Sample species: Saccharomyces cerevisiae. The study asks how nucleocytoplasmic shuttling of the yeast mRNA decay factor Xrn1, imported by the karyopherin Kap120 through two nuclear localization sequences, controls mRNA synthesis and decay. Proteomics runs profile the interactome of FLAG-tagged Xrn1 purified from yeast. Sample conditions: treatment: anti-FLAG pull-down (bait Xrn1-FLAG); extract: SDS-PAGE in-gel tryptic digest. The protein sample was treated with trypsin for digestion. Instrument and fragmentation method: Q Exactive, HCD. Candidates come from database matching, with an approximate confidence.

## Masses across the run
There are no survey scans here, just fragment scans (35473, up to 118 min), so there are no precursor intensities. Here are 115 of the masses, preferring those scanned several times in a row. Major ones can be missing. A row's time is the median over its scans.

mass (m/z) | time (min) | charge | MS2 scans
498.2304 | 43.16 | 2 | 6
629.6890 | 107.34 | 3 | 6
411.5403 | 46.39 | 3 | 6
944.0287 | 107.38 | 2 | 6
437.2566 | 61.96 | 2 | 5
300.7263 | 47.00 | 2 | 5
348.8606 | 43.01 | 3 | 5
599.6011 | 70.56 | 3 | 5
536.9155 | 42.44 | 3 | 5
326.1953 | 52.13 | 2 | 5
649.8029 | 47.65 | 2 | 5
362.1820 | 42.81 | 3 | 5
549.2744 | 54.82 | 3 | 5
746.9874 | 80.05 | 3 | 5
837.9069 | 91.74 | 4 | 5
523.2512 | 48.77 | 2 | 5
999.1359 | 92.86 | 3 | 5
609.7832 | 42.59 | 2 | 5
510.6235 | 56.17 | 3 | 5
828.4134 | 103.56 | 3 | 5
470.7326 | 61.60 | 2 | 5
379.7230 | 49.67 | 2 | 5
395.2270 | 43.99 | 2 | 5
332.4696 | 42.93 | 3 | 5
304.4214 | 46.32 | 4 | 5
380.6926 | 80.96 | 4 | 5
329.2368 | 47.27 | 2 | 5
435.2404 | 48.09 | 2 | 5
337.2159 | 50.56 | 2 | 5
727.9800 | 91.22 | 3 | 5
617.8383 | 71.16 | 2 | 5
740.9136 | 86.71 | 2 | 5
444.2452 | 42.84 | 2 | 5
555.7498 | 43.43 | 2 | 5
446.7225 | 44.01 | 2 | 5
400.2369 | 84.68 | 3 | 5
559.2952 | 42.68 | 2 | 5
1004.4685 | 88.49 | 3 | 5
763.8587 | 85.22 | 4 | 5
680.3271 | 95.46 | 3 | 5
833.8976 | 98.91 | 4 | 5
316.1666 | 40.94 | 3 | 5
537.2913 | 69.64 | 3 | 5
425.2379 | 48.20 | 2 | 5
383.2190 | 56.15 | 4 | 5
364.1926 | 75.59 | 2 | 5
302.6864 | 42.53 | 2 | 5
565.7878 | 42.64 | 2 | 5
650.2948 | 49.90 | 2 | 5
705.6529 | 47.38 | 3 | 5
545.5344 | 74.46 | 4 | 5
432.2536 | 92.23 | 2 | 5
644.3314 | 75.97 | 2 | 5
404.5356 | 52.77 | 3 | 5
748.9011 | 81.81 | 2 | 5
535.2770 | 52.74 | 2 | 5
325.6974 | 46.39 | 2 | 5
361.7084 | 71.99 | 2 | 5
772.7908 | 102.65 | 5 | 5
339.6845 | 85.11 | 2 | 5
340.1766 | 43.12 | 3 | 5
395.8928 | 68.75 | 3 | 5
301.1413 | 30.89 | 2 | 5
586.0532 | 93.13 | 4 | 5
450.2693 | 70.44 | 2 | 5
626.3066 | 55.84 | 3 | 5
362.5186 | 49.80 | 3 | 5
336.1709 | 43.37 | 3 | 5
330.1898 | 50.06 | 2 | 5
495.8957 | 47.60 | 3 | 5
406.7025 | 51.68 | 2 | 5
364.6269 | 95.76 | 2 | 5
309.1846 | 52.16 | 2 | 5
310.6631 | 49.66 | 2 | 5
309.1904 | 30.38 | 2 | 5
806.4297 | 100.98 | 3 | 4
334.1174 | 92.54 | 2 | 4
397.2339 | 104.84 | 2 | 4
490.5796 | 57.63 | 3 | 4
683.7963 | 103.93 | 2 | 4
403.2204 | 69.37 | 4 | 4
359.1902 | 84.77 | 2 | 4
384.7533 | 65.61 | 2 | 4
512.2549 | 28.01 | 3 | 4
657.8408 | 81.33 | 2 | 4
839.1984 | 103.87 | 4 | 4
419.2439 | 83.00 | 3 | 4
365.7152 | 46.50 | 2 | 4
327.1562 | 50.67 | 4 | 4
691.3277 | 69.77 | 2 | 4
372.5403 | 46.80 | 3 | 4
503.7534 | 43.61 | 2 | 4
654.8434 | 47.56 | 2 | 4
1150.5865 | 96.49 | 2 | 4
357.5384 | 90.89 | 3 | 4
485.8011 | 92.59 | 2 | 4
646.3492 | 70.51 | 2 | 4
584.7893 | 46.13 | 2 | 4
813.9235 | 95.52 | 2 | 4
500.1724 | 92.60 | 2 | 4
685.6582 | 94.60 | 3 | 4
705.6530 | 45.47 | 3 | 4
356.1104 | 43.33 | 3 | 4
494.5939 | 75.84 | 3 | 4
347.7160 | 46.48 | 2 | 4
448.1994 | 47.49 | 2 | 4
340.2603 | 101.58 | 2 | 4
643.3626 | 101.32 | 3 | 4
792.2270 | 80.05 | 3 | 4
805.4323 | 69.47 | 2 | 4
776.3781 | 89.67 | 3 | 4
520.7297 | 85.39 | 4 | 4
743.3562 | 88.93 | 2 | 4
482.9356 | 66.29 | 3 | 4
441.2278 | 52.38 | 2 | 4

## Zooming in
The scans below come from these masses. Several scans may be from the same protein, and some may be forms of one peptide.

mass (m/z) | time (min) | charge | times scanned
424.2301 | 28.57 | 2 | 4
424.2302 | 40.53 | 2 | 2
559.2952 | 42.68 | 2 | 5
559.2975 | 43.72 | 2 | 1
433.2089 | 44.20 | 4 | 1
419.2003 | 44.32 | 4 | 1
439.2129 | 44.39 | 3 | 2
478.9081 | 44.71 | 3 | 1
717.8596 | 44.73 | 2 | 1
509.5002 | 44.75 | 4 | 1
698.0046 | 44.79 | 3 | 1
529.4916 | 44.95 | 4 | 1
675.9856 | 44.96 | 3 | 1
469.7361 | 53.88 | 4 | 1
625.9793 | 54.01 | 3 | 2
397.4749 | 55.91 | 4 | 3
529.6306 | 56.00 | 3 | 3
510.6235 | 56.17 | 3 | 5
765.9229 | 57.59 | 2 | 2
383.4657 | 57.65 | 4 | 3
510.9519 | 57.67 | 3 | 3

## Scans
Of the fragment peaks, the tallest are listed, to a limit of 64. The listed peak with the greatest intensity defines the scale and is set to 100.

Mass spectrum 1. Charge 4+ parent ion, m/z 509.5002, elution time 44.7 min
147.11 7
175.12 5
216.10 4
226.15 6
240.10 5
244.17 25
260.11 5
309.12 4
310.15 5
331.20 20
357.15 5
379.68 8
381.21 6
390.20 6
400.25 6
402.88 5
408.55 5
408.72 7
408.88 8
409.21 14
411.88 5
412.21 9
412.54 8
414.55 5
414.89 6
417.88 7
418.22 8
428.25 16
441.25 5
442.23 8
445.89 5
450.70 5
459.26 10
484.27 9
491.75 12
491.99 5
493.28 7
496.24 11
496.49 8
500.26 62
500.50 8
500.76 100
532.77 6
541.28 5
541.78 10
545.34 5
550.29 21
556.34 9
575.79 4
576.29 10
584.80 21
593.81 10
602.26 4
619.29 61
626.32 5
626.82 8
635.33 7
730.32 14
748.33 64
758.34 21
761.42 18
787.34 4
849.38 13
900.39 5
Labelled peaks: y1 147.11 | y2 244.17 | y3 331.20 | y4 459.26 | y5 619.29 | y5++ 310.15 | y6 748.33 | y7 849.38 | b4 428.25 | b5 556.34 | b11++ 550.29 | b12++ 593.81 | y2-H2O 226.15 | y4-H2O 441.25 | y4-NH3 442.23 | y5-NH3 602.26 | y6-H2O 730.32 | b10-H2O++ 484.27 | b11-H2O++ 541.28 | b11-NH3++ 541.78 | b12-H2O++ 584.80 | b13-H2O++ 635.33 | a4 400.25 | int(TN) 216.10
ID: KGEIKPSSGTNSTEC(cam)QSPK
Assignment confidence: firm, 99%
Runners-up: nothing close

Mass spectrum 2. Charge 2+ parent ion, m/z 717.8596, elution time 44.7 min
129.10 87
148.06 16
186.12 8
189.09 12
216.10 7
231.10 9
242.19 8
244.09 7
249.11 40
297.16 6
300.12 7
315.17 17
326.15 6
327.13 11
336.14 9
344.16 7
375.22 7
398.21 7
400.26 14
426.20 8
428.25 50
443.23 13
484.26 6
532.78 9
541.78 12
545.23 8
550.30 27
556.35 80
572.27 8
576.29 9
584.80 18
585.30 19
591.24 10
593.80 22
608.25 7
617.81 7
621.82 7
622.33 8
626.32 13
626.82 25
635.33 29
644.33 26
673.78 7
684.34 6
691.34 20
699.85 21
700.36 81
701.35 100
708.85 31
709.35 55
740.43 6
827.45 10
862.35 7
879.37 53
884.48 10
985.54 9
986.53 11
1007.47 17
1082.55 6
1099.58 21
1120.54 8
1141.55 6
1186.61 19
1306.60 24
Against scan 1, this peptide measures about 600.27 Da lighter. The peaks in common include that scan's b4, b5, b11++ and b12++. Moved by the same mass: scan 1's y6 to 148.06 (y1 here), y7 to 249.11 (y2 here).
Labelled peaks: y1 148.06 | y2 249.11 | y3 336.14 | y6 608.25 | y9 879.37 | y10 1007.47 | y11 1120.54 | y13 1306.60 | b2 186.12 | b3 315.17 | b4 428.25 | b5 556.35 | b7 740.43 | b8 827.45 | b9 884.48 | b10 985.54 | b11 1099.58 | b11++ 550.30 | b12 1186.61 | b12++ 593.80 | b13++ 644.33 | y2-H2O 231.10 | y9-NH3 862.35 | b3-H2O 297.16 | b10-H2O++ 484.26 | b11-NH3 1082.55 | b11-NH3++ 541.78 | b12-H2O++ 584.80 | b12-NH3++ 585.30 | b13-H2O++ 635.33 | a4 400.26 | precursor-H2O++ 708.85 | precursor-NH3++ 709.35 | int(ST) 189.09 | int(TN) 216.10 | int(IK) 242.19
ID: KGEIKPSSGTNSTE
Assignment confidence: firm, 99%
Runners-up: nothing close

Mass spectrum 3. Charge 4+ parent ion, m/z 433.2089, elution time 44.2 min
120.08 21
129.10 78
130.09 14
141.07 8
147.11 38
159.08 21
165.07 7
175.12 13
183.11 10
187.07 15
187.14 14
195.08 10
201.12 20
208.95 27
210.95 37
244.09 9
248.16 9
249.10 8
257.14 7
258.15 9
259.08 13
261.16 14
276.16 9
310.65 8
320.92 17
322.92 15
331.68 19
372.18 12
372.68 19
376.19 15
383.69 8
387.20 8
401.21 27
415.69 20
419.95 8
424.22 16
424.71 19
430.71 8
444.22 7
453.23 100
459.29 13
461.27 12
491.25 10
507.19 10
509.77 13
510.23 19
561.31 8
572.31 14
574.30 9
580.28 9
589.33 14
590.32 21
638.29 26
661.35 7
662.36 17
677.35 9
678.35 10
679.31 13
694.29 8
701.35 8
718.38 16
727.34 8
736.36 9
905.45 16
Labelled peaks: y1 175.12 | y3 376.19 | y4 561.31 | y5 662.36 | y5++ 331.68 | y7++ 424.71 | y8 905.45 | y8++ 453.23 | y9++ 509.77 | y6-H2O++ 387.20 | y8-H2O++ 444.22 | b2-NH3 249.10 | b5-NH3 507.19 | b7-H2O 694.29 | int(GGE) 244.09
ID: QHSNGSTIGGETK(cam)NSR
Assignment confidence: tentative, 40%
Runners-up: nothing close

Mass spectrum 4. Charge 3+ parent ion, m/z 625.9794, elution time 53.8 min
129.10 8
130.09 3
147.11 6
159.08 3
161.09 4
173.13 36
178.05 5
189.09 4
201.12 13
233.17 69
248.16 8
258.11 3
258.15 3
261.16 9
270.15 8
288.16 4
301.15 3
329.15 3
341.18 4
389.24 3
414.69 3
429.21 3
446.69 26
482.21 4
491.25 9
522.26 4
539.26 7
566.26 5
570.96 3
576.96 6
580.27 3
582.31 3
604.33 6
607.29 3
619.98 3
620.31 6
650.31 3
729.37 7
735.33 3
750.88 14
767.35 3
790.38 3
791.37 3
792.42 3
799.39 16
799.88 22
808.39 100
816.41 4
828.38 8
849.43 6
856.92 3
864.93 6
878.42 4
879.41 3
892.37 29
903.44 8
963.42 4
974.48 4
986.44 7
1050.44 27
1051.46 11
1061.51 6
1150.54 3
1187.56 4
Labelled peaks: y1 147.11 | y2 248.16 | y5 491.25 | y6 604.33 | y9 849.43 | y12 1187.56 | y15++ 750.88 | y16++ 808.39 | y16+++ 539.26 | y17++ 864.93 | y17+++ 576.96 | b2 261.16 | y1-H2O 129.10 | y1-NH3 130.09 | y16-H2O++ 799.39 | y16-NH3++ 799.88 | a2 233.17 | precursor-H2O+++ 619.98 | precursor-NH3+++ 620.31 | int(ST-CO) 161.09 | int(ST) 189.09 | int(N(deam)GK) 301.15 | int(N(deam)GKQ) 429.21
ID: FIN(deam)GKQHSNGSTIGGETK
Assignment confidence: good, 90%
Runners-up: nothing close

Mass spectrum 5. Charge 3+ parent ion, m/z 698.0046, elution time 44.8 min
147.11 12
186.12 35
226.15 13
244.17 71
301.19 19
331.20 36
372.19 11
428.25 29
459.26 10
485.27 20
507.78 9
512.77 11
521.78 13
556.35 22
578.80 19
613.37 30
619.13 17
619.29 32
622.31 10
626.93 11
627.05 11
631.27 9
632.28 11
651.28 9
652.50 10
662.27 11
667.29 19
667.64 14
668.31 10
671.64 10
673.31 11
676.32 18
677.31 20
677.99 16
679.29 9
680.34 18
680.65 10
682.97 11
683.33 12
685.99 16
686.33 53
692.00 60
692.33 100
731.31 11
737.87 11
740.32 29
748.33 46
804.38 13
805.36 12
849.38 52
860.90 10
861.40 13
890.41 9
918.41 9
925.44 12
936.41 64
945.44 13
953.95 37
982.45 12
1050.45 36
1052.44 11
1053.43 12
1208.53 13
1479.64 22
Labelled peaks: y1 147.11 | y2 244.17 | y3 331.20 | y4 459.26 | y5 619.29 | y6 748.33 | y7 849.38 | y8 936.41 | y9 1050.45 | y11 1208.53 | y14 1479.64 | y14++ 740.32 | y16++ 860.90 | y17++ 925.44 | y18++ 953.95 | b1 186.12 | b3 372.19 | b4 485.27 | b5 613.37 | b10++ 521.78 | b11++ 578.80 | b12++ 622.31 | y2-H2O 226.15 | y18-NH3++ 945.44 | b10-H2O++ 512.77 | precursor-H2O+++ 692.00 | precursor-NH3+++ 692.33 | int(GEIK) 428.25 | y16++ isotope 861.40
ID: (cam)-KGEIKPSSGTNSTEC(cam)QSPK
Assignment confidence: speculative, 35%
Runners-up: K(cam)GEIKPSSGTNSTEC(cam)QSPK (speculative, 35%)
Positional isomers that this scan does not fully resolve.

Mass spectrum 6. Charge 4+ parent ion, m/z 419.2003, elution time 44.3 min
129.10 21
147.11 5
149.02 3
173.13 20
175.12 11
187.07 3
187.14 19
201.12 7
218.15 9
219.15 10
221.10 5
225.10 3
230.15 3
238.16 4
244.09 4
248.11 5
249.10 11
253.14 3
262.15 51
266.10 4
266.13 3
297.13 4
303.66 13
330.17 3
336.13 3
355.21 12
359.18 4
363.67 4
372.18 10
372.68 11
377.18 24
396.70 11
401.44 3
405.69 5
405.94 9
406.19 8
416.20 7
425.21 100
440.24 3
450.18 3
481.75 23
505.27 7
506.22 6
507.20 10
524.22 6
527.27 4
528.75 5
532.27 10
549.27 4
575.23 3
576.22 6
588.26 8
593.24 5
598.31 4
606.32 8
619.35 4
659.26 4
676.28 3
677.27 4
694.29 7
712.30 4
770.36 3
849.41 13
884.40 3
Labelled peaks: y1 175.12 | y2 262.15 | y3 377.18 | y4 505.27 | y4++ 253.14 | y5 606.32 | y5++ 303.66 | y7++ 396.70 | y8 849.41 | y8++ 425.21 | y9++ 481.75 | y10++ 532.27 | b2 266.13 | b5 524.22 | b7 712.30 | y6-H2O++ 359.18 | y8-H2O++ 416.20 | b2-H2O 248.11 | b2-NH3 249.10 | b3-NH3 336.13 | b4-NH3 450.18 | b4-H2O++ 225.10 | b5-H2O 506.22 | b5-NH3 507.20 | b6-H2O 593.24 | b6-H2O++ 297.13 | b7-H2O 694.29 | int(GE) 187.07 | int(TK) 230.15 | int(GGE) 244.09
ID: QHSNGSTIGGETKN(deam)SR
Assignment confidence: firm, 99%
Runners-up: nothing close

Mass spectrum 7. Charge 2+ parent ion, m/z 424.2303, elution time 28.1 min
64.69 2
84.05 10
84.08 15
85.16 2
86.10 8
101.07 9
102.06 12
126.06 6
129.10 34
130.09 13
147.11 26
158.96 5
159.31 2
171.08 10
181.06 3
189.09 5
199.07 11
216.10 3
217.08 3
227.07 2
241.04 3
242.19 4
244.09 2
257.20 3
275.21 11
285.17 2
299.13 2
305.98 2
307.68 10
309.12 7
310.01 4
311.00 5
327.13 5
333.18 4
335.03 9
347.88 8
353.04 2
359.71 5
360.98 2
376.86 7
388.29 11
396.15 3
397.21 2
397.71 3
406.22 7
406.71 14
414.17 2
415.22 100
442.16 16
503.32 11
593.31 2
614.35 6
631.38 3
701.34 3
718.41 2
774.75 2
Labelled peaks: y1 147.11 | y2 275.21 | y3 388.29 | y4 503.32 | y5 631.38 | y6 718.41 | y6++ 359.71 | b2 217.08 | b6 701.34 | y1-H2O 129.10 | y1-NH3 130.09 | y2-H2O 257.20 | y5-NH3 614.35 | y5-NH3++ 307.68 | b2-H2O 199.07 | b3-H2O 327.13 | b4-H2O 442.16 | a1 102.06 | a2 189.09 | precursor-H2O++ 415.22 | int(SQ) 216.10 | int(LK) 242.19 | int(QD) 244.09 | immonium E-H2O 84.05 | immonium K-NH3 84.08 | immonium L/I 86.10 | immonium Q 101.07
ID: ESQDLKK
Assignment confidence: firm, 99%
Runners-up: nothing close

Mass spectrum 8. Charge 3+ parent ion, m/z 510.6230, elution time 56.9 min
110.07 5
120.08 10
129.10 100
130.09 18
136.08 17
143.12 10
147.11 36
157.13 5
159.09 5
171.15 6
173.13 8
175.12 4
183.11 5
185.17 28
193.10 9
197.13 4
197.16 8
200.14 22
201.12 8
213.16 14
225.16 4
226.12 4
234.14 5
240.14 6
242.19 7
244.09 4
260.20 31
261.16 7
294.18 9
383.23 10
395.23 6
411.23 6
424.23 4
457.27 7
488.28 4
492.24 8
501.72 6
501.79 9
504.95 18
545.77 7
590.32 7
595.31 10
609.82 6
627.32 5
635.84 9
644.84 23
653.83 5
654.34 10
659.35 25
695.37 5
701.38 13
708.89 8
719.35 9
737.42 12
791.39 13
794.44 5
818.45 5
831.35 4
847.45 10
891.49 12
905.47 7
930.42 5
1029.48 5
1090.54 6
Labelled peaks: y1 147.11 | y7 847.45 | y7++ 424.23 | y8++ 488.28 | y10++ 609.82 | y11++ 659.35 | y12++ 708.89 | b2 213.16 | y1-H2O 129.10 | y1-NH3 130.09 | y6-NH3 701.38 | b7-H2O 794.44 | a2 185.17 | precursor-NH3+++ 504.95
ID: IVVNEKESQDLKK
Assignment confidence: good, 95%
Runners-up: nothing close

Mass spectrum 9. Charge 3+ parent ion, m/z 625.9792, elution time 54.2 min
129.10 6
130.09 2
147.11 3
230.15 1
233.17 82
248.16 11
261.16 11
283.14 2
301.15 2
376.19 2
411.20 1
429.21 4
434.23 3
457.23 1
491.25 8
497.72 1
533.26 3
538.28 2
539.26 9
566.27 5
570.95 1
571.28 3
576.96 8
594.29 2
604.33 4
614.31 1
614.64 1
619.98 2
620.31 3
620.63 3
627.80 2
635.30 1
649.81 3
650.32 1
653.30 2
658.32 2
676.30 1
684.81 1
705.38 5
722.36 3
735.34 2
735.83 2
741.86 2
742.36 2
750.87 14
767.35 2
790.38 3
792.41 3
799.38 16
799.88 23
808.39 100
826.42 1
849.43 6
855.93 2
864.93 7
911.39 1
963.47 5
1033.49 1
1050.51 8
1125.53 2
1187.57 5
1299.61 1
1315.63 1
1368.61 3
The same precursor as scan 4 and at about the same time. Recurring here: scan 4's y6, y9, y12, y15++, y16++, y16+++, y17++ and y17+++.
Labelled peaks: y1 147.11 | y2 248.16 | y4 434.23 | y5 491.25 | y6 604.33 | y7 705.38 | y8 792.41 | y9 849.43 | y10 963.47 | y11 1050.51 | y12 1187.57 | y12++ 594.29 | y13 1315.63 | y13++ 658.32 | y14++ 722.36 | y15++ 750.87 | y16++ 808.39 | y16+++ 539.26 | y17++ 864.93 | y17+++ 576.96 | b2 261.16 | b3 376.19 | b7 826.42 | b8++ 457.23 | y1-H2O 129.10 | y1-NH3 130.09 | y2-H2O 230.15 | y13-NH3++ 649.81 | y15-NH3++ 742.36 | y16-H2O++ 799.38 | y16-NH3++ 799.88 | y17-H2O++ 855.93 | b12-H2O++ 627.80 | a2 233.17 | precursor-H2O+++ 619.98 | precursor-NH3+++ 620.31 | int(N(deam)GK) 301.15 | int(N(deam)GKQ) 429.21
ID: FIN(deam)GKQHSNGSTIGGETK
Assignment confidence: firm, 99%
Runners-up: nothing close

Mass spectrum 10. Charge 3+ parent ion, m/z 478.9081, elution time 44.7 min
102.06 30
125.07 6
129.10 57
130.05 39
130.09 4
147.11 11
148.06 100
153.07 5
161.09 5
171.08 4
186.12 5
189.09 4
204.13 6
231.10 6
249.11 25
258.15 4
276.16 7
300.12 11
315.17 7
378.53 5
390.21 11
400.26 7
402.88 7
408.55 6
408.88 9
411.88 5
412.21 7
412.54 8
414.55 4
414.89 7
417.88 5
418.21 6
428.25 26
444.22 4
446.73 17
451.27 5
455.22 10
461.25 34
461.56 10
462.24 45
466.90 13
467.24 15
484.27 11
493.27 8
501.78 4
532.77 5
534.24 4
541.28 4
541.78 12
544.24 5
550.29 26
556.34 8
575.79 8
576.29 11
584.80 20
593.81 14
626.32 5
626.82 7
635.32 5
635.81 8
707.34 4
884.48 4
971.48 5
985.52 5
The same neutral mass as scan 2, in a different charge state and at about the same time. Shared peaks include that scan's b3, b4, b5, b9, b11++, b12++, y1 and y2.
Labelled peaks: y1 148.06 | y2 249.11 | b2 186.12 | b3 315.17 | b4 428.25 | b5 556.34 | b9 884.48 | b10++ 493.27 | b11++ 550.29 | b12++ 593.81 | y1-H2O 130.05 | y2-H2O 231.10 | b10-H2O++ 484.27 | b11-H2O++ 541.28 | b11-NH3++ 541.78 | b12-H2O++ 584.80 | b13-H2O++ 635.32 | b13-NH3++ 635.81 | a4 400.26 | int(ST-CO) 161.09 | int(ST-H2O) 171.08 | int(ST) 189.09 | int(PSSGTN) 544.24 | immonium E 102.06
ID: KGEIKPSSGTNSTE
Assignment confidence: firm, 99%
Runners-up: nothing close

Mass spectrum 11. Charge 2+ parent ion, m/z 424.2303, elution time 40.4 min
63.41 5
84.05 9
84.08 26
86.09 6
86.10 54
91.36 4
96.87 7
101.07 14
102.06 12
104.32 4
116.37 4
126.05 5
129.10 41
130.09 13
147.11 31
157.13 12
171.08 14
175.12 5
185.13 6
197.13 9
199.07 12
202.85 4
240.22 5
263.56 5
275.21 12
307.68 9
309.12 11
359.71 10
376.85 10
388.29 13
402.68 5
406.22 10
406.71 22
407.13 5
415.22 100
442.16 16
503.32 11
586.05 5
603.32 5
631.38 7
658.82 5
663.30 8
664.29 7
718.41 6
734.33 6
The same precursor as scan 7, but 12 min later. Shared peaks include scan 7's y1, y2, y3, y4, y5, y6 and y6++.
Labelled peaks: y1 147.11 | y2 275.21 | y3 388.29 | y4 503.32 | y5 631.38 | y6 718.41 | y6++ 359.71 | y1-H2O 129.10 | y1-NH3 130.09 | y5-NH3++ 307.68 | b2-H2O 199.07 | b4-H2O 442.16 | a1 102.06 | precursor-H2O++ 415.22 | immonium E-H2O 84.05 | immonium K-NH3 84.08 | immonium L/I 86.10 | immonium Q 101.07
ID: ESQDLKK
Assignment confidence: firm, 99%
Runners-up: nothing close

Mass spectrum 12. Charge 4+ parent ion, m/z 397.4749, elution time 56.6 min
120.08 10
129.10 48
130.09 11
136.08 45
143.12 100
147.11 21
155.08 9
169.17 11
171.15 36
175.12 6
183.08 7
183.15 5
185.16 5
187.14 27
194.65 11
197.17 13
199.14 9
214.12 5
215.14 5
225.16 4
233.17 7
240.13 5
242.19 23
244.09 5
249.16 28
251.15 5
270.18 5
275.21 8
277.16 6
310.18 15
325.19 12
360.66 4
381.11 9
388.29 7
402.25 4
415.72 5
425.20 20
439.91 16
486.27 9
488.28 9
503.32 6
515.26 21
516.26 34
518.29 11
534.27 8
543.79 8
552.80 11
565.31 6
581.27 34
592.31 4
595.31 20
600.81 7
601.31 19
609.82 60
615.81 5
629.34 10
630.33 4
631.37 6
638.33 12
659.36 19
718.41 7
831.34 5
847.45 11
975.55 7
Relative to scan 8, the neutral mass is about 57.02 Da heavier. Recurring here: that scan's y1, y7, y8++, y10++ and y11++. Moved by the same mass: that scan's b2 to 270.18.
Labelled peaks: y1 147.11 | y2 275.21 | y3 388.29 | y3++ 194.65 | y4 503.32 | y5 631.37 | y6 718.41 | y7 847.45 | y8 975.55 | y8++ 488.28 | y9++ 552.80 | y10++ 609.82 | y11++ 659.36 | y11+++ 439.91 | b2 270.18 | y1-H2O 129.10 | y1-NH3 130.09 | y9-H2O++ 543.79 | y10-H2O++ 600.81 | y10-NH3++ 601.31 | b5-NH3 595.31 | b9-NH3++ 534.27 | a1 143.12 | a2 242.19 | int(VV-CO) 171.15 | int(VV) 199.14 | int(VN) 214.12 | int(NE) 244.09
ID: (cam)-IVVNEKESQDLKK
Assignment confidence: tentative, 60%
Runners-up: nothing close

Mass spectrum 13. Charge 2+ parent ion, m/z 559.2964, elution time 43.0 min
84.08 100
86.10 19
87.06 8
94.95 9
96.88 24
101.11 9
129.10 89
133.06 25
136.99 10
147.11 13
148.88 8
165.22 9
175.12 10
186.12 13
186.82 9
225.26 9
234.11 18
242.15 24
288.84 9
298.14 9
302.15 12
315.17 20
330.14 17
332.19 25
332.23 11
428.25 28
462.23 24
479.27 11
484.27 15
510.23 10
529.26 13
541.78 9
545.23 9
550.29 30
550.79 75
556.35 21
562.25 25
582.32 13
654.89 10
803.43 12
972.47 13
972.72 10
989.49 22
Against scan 10, this peptide measures about 317.12 Da lighter. Recurring here: scan 10's b2, b3, b4 and b5.
Labelled peaks: y1 133.06 | y2 234.11 | y6 562.25 | y8 803.43 | y10 989.49 | b2 186.12 | b3 315.17 | b4 428.25 | b5 556.35 | b3-NH3 298.14 | b10-H2O++ 484.27 | a1 101.11 | precursor-H2O++ 550.29 | precursor-NH3++ 550.79 | immonium K-NH3 84.08 | immonium L/I 86.10 | immonium N 87.06
ID: KGEIKPSSGTN
Assignment confidence: firm, 99%
Runners-up: nothing close

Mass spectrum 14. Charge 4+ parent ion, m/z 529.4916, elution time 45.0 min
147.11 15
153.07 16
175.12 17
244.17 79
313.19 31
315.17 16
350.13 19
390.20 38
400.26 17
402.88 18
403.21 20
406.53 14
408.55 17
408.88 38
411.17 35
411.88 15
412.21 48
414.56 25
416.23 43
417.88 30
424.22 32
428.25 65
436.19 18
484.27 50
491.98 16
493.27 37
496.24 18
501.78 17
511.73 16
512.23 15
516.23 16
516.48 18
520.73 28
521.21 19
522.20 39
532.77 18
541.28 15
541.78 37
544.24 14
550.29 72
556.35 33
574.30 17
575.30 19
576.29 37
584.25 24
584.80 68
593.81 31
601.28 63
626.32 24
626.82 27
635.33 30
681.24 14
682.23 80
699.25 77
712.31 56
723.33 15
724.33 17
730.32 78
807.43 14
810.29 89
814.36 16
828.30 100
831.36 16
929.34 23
Compared with scan 1, this peptide measures about 79.97 Da heavier. The peaks in common include that scan's b4, b5, b11++, b12++, y1 and y2. Moved by the same mass, divided by the ion's charge: scan 1's y3 to 411.17, y5 to 699.25, y5++ to 350.13, y6 to 828.30, y7 to 929.34.
Labelled peaks: y1 147.11 | y2 244.17 | y3 411.17 | y5 699.25 | y5++ 350.13 | y6 828.30 | y7 929.34 | b3 315.17 | b4 428.25 | b5 556.35 | b10++ 493.27 | b11++ 550.29 | b12++ 593.81 | y3-H3PO4 313.19 | y4-H2O 521.21 | y4-NH3 522.20 | y5-H3PO4 601.28 | y5-H2O 681.24 | y5-NH3 682.23 | y6-H3PO4 730.32 | y6-H2O 810.29 | y7-H3PO4 831.36 | b10-H2O++ 484.27 | b11-H2O++ 541.28 | b11-NH3++ 541.78 | b12-H2O++ 584.80 | b13-H2O++ 635.33 | a4 400.26 | int(PSSGTN) 544.24
ID: KGEIKPSSGTNSTEC(cam)QS(ph)PK
Assignment confidence: firm, 98%
Runners-up: nothing close

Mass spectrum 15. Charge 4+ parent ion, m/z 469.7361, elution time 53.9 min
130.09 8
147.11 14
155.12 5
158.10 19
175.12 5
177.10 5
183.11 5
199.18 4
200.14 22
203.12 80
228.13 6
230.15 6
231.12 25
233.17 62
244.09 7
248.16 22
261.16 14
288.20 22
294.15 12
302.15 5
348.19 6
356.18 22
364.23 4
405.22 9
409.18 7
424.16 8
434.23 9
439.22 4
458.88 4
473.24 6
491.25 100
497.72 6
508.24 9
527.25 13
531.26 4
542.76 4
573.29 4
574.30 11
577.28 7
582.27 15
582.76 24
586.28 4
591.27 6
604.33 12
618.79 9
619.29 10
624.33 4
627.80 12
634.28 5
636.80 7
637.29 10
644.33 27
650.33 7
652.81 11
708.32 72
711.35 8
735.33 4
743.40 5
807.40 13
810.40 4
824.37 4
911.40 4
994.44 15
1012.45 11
Labelled peaks: y1 147.11 | y2 248.16 | y4 434.23 | y5 491.25 | y6 604.33 | b2 261.16 | b10++ 542.76 | b11++ 586.28 | b12++ 636.80 | b17+++ 577.28 | y1-NH3 130.09 | y2-H2O 230.15 | y5-H2O 473.24 | b12-H2O++ 627.80 | a2 233.17 | int(IGG) 228.13 | int(GGE) 244.09
ID: FINGKQHSN(deam)GSTIGGETK
Assignment confidence: tentative, 45%
Runners-up: FIN(deam)GKQHSNGSTIGGETK (tentative, 40%)
Positional isomers that this scan does not fully resolve.

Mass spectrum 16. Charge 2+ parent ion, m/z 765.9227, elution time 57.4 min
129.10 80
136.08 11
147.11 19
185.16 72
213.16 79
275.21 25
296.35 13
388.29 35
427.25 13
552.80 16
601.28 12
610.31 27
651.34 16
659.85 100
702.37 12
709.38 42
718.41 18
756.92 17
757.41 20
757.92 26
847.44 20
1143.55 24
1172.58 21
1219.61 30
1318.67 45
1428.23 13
Relative to scan 8, the neutral mass is about 0.98 Da heavier. The peaks in common include that scan's b2, y1 and y7. Shifted by that mass, divided by the ion's charge: that scan's y10++ to 610.31, y11++ to 659.85, y12++ to 709.38.
Labelled peaks: y1 147.11 | y2 275.21 | y3 388.29 | y6 718.41 | y7 847.44 | y9++ 552.80 | y10 1219.61 | y10++ 610.31 | y11 1318.67 | y11++ 659.85 | y12++ 709.38 | b2 213.16 | b4 427.25 | b10 1143.55 | y1-H2O 129.10 | y11-NH3++ 651.34 | a2 185.16 | precursor-H2O++ 756.92 | precursor-NH3++ 757.41 | precursor-NH3++ isotope 757.92
ID: IVVN(deam)EKESQDLKK
Assignment confidence: firm, 99%
Runners-up: nothing close

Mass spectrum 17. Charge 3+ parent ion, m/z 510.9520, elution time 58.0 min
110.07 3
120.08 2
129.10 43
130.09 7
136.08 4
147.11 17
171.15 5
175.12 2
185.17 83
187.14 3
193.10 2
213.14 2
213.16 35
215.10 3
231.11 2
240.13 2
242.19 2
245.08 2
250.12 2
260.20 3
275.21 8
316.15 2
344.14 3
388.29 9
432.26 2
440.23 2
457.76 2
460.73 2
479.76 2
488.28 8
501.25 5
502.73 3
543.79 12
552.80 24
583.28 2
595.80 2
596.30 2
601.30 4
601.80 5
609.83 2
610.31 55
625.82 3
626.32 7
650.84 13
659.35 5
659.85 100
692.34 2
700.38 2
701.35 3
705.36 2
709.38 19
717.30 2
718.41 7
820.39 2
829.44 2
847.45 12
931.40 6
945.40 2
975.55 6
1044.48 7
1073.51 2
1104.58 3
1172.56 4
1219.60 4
The same neutral mass as scan 16, in a different charge state. Recurring here: that scan's y2, y3, y6, y7, y9++, y10++, y11++ and y12++.
Labelled peaks: y1 147.11 | y2 275.21 | y3 388.29 | y6 718.41 | y7 847.45 | y8 975.55 | y8++ 488.28 | y9++ 552.80 | y10++ 610.31 | y11++ 659.85 | y11+++ 440.23 | y12++ 709.38 | b2 213.16 | y1-H2O 129.10 | y1-NH3 130.09 | y7-H2O 829.44 | y9-H2O++ 543.79 | y10-NH3++ 601.80 | y11-H2O++ 650.84 | y12-H2O++ 700.38 | a2 185.17 | int(VN(deam)) 215.10 | int(LK) 242.19 | int(N(deam)E) 245.08 | int(VN(deam)E) 344.14
ID: IVVN(deam)EKESQDLKK
Assignment confidence: firm, 99%
Runners-up: nothing close

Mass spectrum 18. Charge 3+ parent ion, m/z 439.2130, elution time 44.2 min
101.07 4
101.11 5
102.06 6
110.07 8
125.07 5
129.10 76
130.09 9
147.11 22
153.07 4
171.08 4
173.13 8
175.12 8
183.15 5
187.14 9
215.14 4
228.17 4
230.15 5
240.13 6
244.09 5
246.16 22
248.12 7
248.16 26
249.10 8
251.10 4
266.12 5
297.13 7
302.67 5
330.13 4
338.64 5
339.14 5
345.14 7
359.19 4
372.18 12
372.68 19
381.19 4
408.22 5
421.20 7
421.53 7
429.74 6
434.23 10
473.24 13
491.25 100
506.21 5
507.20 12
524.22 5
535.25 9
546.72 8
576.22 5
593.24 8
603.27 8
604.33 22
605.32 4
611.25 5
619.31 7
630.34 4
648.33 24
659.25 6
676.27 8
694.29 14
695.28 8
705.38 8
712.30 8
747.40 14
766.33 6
Compared with scan 6, this peptide measures about 358.15 Da lighter. Shared peaks include scan 6's b2, b5 and b7. Moved by the same mass, divided by the ion's charge: scan 6's y5 to 248.16 (y2 here), y8 to 491.25 (y5 here), y9++ to 302.67 (y6++ here).
Labelled peaks: y1 147.11 | y2 248.16 | y4 434.23 | y5 491.25 | y6 604.33 | y6++ 302.67 | y7 705.38 | b2 266.12 | b5 524.22 | b6 611.25 | b7 712.30 | y1-H2O 129.10 | y1-NH3 130.09 | y2-H2O 230.15 | y3-H2O 359.19 | y5-H2O 473.24 | b2-H2O 248.12 | b2-NH3 249.10 | b5-H2O 506.21 | b5-NH3 507.20 | b6-H2O 593.24 | b6-H2O++ 297.13 | b7-H2O 694.29 | a1 101.07 | int(TI-CO) 187.14 | int(TI) 215.14 | int(GGE) 244.09 | int(GGET) 345.14 | immonium K 101.11 | immonium E 102.06 | immonium H 110.07
ID: QHSNGSTIGGETK
Assignment confidence: firm, 99%
Runners-up: nothing close

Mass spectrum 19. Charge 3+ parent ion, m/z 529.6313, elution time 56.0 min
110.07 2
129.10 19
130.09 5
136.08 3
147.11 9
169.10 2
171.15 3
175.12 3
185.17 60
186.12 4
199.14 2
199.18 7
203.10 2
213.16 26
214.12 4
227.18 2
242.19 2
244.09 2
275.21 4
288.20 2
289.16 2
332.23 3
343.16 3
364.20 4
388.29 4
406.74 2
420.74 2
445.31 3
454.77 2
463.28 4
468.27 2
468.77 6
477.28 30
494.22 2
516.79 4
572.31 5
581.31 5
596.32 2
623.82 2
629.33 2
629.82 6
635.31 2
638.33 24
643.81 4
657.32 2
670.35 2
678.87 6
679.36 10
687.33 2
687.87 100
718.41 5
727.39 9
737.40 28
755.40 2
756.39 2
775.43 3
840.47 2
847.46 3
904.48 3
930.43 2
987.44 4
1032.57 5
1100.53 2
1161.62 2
Labelled peaks: y1 147.11 | y2 275.21 | y3 388.29 | y6 718.41 | y7 847.46 | y8 1032.57 | y8++ 516.79 | y9 1161.62 | y9++ 581.31 | y10++ 638.33 | y11++ 687.87 | y12++ 737.40 | b2 213.16 | y1-H2O 129.10 | y1-NH3 130.09 | y9-H2O++ 572.31 | y10-H2O++ 629.33 | y10-NH3++ 629.82 | y11-H2O++ 678.87 | y11-NH3++ 679.36 | a2 185.17 | int(VV-CO) 171.15 | int(VN-CO) 186.12 | int(VV) 199.14 | int(VN) 214.12 | int(LK) 242.19 | int(NE) 244.09 | int(VNE) 343.16
ID: IVVNEK(cam)ESQDLKK
Assignment confidence: tentative, 45%
Runners-up: IVVNEKE(cam)SQDLKK (speculative, 10%); IVVNEKESQDLK(cam)K (speculative, 10%); IVVNEKESQD(cam)LKK (speculative, 5%)
Positional isomers that this scan does not fully resolve.

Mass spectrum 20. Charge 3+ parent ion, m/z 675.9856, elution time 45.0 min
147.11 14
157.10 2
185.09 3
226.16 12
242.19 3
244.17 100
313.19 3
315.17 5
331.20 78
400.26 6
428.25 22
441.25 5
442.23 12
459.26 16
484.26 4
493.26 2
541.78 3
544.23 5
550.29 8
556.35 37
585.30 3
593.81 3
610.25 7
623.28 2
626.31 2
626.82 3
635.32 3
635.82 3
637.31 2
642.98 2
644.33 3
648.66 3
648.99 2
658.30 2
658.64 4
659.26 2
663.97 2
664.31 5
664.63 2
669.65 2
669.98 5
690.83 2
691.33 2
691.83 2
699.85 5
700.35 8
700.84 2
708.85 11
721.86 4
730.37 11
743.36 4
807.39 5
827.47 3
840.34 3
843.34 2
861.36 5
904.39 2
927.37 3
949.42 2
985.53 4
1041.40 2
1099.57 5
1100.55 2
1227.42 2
Relative to scan 1, this peptide measures about 9.04 Da lighter. Recurring here: scan 1's b4, b5, b11++, b12++, y1, y2, y3 and y4. Moved by the same mass: that scan's y5 to 610.25, y7 to 840.34.
Labelled peaks: y1 147.11 | y2 244.17 | y3 331.20 | y4 459.26 | y5 610.25 | y7 840.34 | y8 927.37 | y18++ 949.42 | b3 315.17 | b4 428.25 | b5 556.35 | b10 985.53 | b11 1099.57 | b11++ 550.29 | b12++ 593.81 | b13++ 644.33 | b14++ 708.85 | y2-H2O 226.16 | y3-H2O 313.19 | y3-H2O++ 157.10 | y4-H2O 441.25 | y4-NH3 442.23 | b10-H2O++ 484.26 | b12-NH3++ 585.30 | b13-H2O++ 635.32 | b13-NH3++ 635.82 | b14-H2O++ 699.85 | b14-NH3++ 700.35 | a4 400.26 | precursor-H2O+++ 669.98 | int(PS) 185.09 | int(IK) 242.19 | int(PSSGTN) 544.23
ID: KGEIKPSSGTNSTEC(triox)QSPK
Assignment confidence: good, 90%
Runners-up: nothing close

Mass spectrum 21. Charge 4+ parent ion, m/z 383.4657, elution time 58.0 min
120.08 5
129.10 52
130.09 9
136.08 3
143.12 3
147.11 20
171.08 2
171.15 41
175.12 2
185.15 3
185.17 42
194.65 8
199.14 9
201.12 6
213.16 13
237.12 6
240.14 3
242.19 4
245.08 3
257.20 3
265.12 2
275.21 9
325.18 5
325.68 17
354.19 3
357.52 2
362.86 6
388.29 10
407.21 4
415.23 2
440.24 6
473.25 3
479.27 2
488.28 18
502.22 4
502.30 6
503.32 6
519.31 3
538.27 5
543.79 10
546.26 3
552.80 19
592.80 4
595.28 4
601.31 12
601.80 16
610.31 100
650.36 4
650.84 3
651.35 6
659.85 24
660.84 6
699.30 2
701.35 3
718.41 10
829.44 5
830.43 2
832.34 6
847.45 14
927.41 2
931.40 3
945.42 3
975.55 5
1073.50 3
Same neutral mass as scan 17, at another charge and at about the same time. Shared peaks include that scan's y6, y7, y8, y8++, y9++, y10++, y11++ and y11+++.
Labelled peaks: y1 147.11 | y2 275.21 | y3 388.29 | y3++ 194.65 | y4 503.32 | y6 718.41 | y7 847.45 | y8 975.55 | y8++ 488.28 | y9++ 552.80 | y10++ 610.31 | y10+++ 407.21 | y11++ 659.85 | y11+++ 440.24 | y12+++ 473.25 | b2 213.16 | y1-H2O 129.10 | y1-NH3 130.09 | y2-H2O 257.20 | y7-H2O 829.44 | y7-NH3 830.43 | y7-H2O++ 415.23 | y8-H2O++ 479.27 | y9-H2O++ 543.79 | y10-H2O++ 601.31 | y10-NH3++ 601.80 | y11-H2O++ 650.84 | a2 185.17 | int(VV-CO) 171.15 | int(VV) 199.14 | int(LK) 242.19 | int(N(deam)E) 245.08 | int(N(deam)EKE) 502.22
ID: IVVN(deam)EKESQDLKK
Assignment confidence: firm, 99%
Runners-up: nothing close

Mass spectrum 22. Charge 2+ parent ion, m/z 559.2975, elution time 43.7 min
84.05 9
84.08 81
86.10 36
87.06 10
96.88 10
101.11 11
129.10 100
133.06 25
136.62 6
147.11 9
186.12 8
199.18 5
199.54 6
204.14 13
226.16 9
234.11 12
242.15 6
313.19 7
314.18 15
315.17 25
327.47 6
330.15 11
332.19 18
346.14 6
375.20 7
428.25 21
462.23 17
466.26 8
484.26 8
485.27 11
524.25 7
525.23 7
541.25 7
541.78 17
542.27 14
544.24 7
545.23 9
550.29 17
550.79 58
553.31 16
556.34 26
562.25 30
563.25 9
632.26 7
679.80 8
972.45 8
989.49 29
Same precursor as scan 13. Shared peaks include scan 13's b2, b3, b4, b5, y1, y2, y6 and y10.
Labelled peaks: y1 133.06 | y2 234.11 | y6 562.25 | y10 989.49 | b2 186.12 | b3 315.17 | b4 428.25 | b5 556.34 | y6-H2O 544.24 | y6-NH3 545.23 | b10-H2O++ 484.26 | a1 101.11 | precursor-H2O++ 550.29 | precursor-NH3++ 550.79 | int(KP) 226.16 | int(KPS) 313.19 | immonium E-H2O 84.05 | immonium K-NH3 84.08 | immonium L/I 86.10 | immonium N 87.06
ID: KGEIKPSSGTN
Assignment confidence: firm, 99%
Runners-up: nothing close

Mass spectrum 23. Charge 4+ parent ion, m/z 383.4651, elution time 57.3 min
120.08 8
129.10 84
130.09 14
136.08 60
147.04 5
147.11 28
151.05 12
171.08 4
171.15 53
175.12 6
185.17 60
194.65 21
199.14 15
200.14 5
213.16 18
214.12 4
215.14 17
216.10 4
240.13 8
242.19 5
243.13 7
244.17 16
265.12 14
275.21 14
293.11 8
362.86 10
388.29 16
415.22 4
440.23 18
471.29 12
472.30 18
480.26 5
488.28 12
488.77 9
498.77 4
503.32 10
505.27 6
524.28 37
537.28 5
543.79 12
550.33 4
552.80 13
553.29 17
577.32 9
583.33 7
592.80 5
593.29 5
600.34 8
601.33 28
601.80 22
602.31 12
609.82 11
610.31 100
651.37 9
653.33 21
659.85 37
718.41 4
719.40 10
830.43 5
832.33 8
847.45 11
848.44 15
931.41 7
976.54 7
The same neutral mass as scan 16, in a different charge state and at about the same time. A modification may sit on another residue here, which would move the fragments between the two sites. Shared peaks include scan 16's b2, y1, y2, y3, y10++ and y11++.
Labelled peaks: y1 147.11 | y2 275.21 | y3 388.29 | y3++ 194.65 | y4 503.32 | y6 719.40 | y7 848.44 | y8 976.54 | y8++ 488.77 | y9++ 553.29 | y10++ 610.31 | y11++ 659.85 | y11+++ 440.23 | b2 213.16 | y1-H2O 129.10 | y1-NH3 130.09 | y7-H2O 830.43 | y10-NH3++ 601.80 | a2 185.17 | int(VV-CO) 171.15 | int(VV) 199.14 | int(VN) 214.12 | int(LK) 242.19
ID: IVVNEKESQ(deam)DLKK
Assignment confidence: fair, 75%
Runners-up: IVVN(deam)EKESQDLKK (speculative, 20%)
Positional isomers that this scan does not fully resolve.

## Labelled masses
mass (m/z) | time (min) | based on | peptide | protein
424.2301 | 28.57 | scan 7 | ESQDLKK | XRN1
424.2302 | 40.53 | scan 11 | ESQDLKK | XRN1
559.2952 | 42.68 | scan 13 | KGEIKPSSGTN | XRN1
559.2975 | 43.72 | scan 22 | KGEIKPSSGTN | XRN1
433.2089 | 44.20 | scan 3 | QHSNGSTIGGETK(cam)NSR (only a guess) | XRN1, if the peptide is right
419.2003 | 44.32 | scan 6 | QHSNGSTIGGETKN(deam)SR | XRN1
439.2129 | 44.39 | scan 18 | QHSNGSTIGGETK | XRN1
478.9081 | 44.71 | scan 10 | KGEIKPSSGTNSTE | XRN1
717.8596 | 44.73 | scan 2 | KGEIKPSSGTNSTE | XRN1
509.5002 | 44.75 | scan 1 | KGEIKPSSGTNSTEC(cam)QSPK | XRN1
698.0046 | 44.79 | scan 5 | (cam)-KGEIKPSSGTNSTEC(cam)QSPK (only a guess) | XRN1, if the peptide is right
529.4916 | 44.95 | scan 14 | KGEIKPSSGTNSTEC(cam)QS(ph)PK | XRN1
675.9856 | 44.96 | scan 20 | KGEIKPSSGTNSTEC(triox)QSPK | XRN1
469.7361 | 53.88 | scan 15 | FINGKQHSN(deam)GSTIGGETK (only a guess) | XRN1, if the peptide is right
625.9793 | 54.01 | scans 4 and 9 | FIN(deam)GKQHSNGSTIGGETK | XRN1
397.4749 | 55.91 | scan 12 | (cam)-IVVNEKESQDLKK (uncertain) | XRN1, if the peptide is right
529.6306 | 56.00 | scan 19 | IVVNEK(cam)ESQDLKK (only a guess) | XRN1, if the peptide is right
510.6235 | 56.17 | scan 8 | IVVNEKESQDLKK | XRN1
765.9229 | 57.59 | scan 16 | IVVN(deam)EKESQDLKK | XRN1
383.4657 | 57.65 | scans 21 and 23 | IVVN(deam)EKESQDLKK | XRN1
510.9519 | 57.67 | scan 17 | IVVN(deam)EKESQDLKK | XRN1

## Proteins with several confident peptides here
- Scans 1, 2, 4, 6, 7, 8, 9, 10, 11, 13, 14, 16, 17, 18, 20, 21, 22 and 23: 8 peptides of 5'-3' exoribonuclease 1 (XRN1, P22147). These scans cover residues 1460-1512 of its 1528 residues. Scans 3, 5, 12, 15 and 19 may belong here too.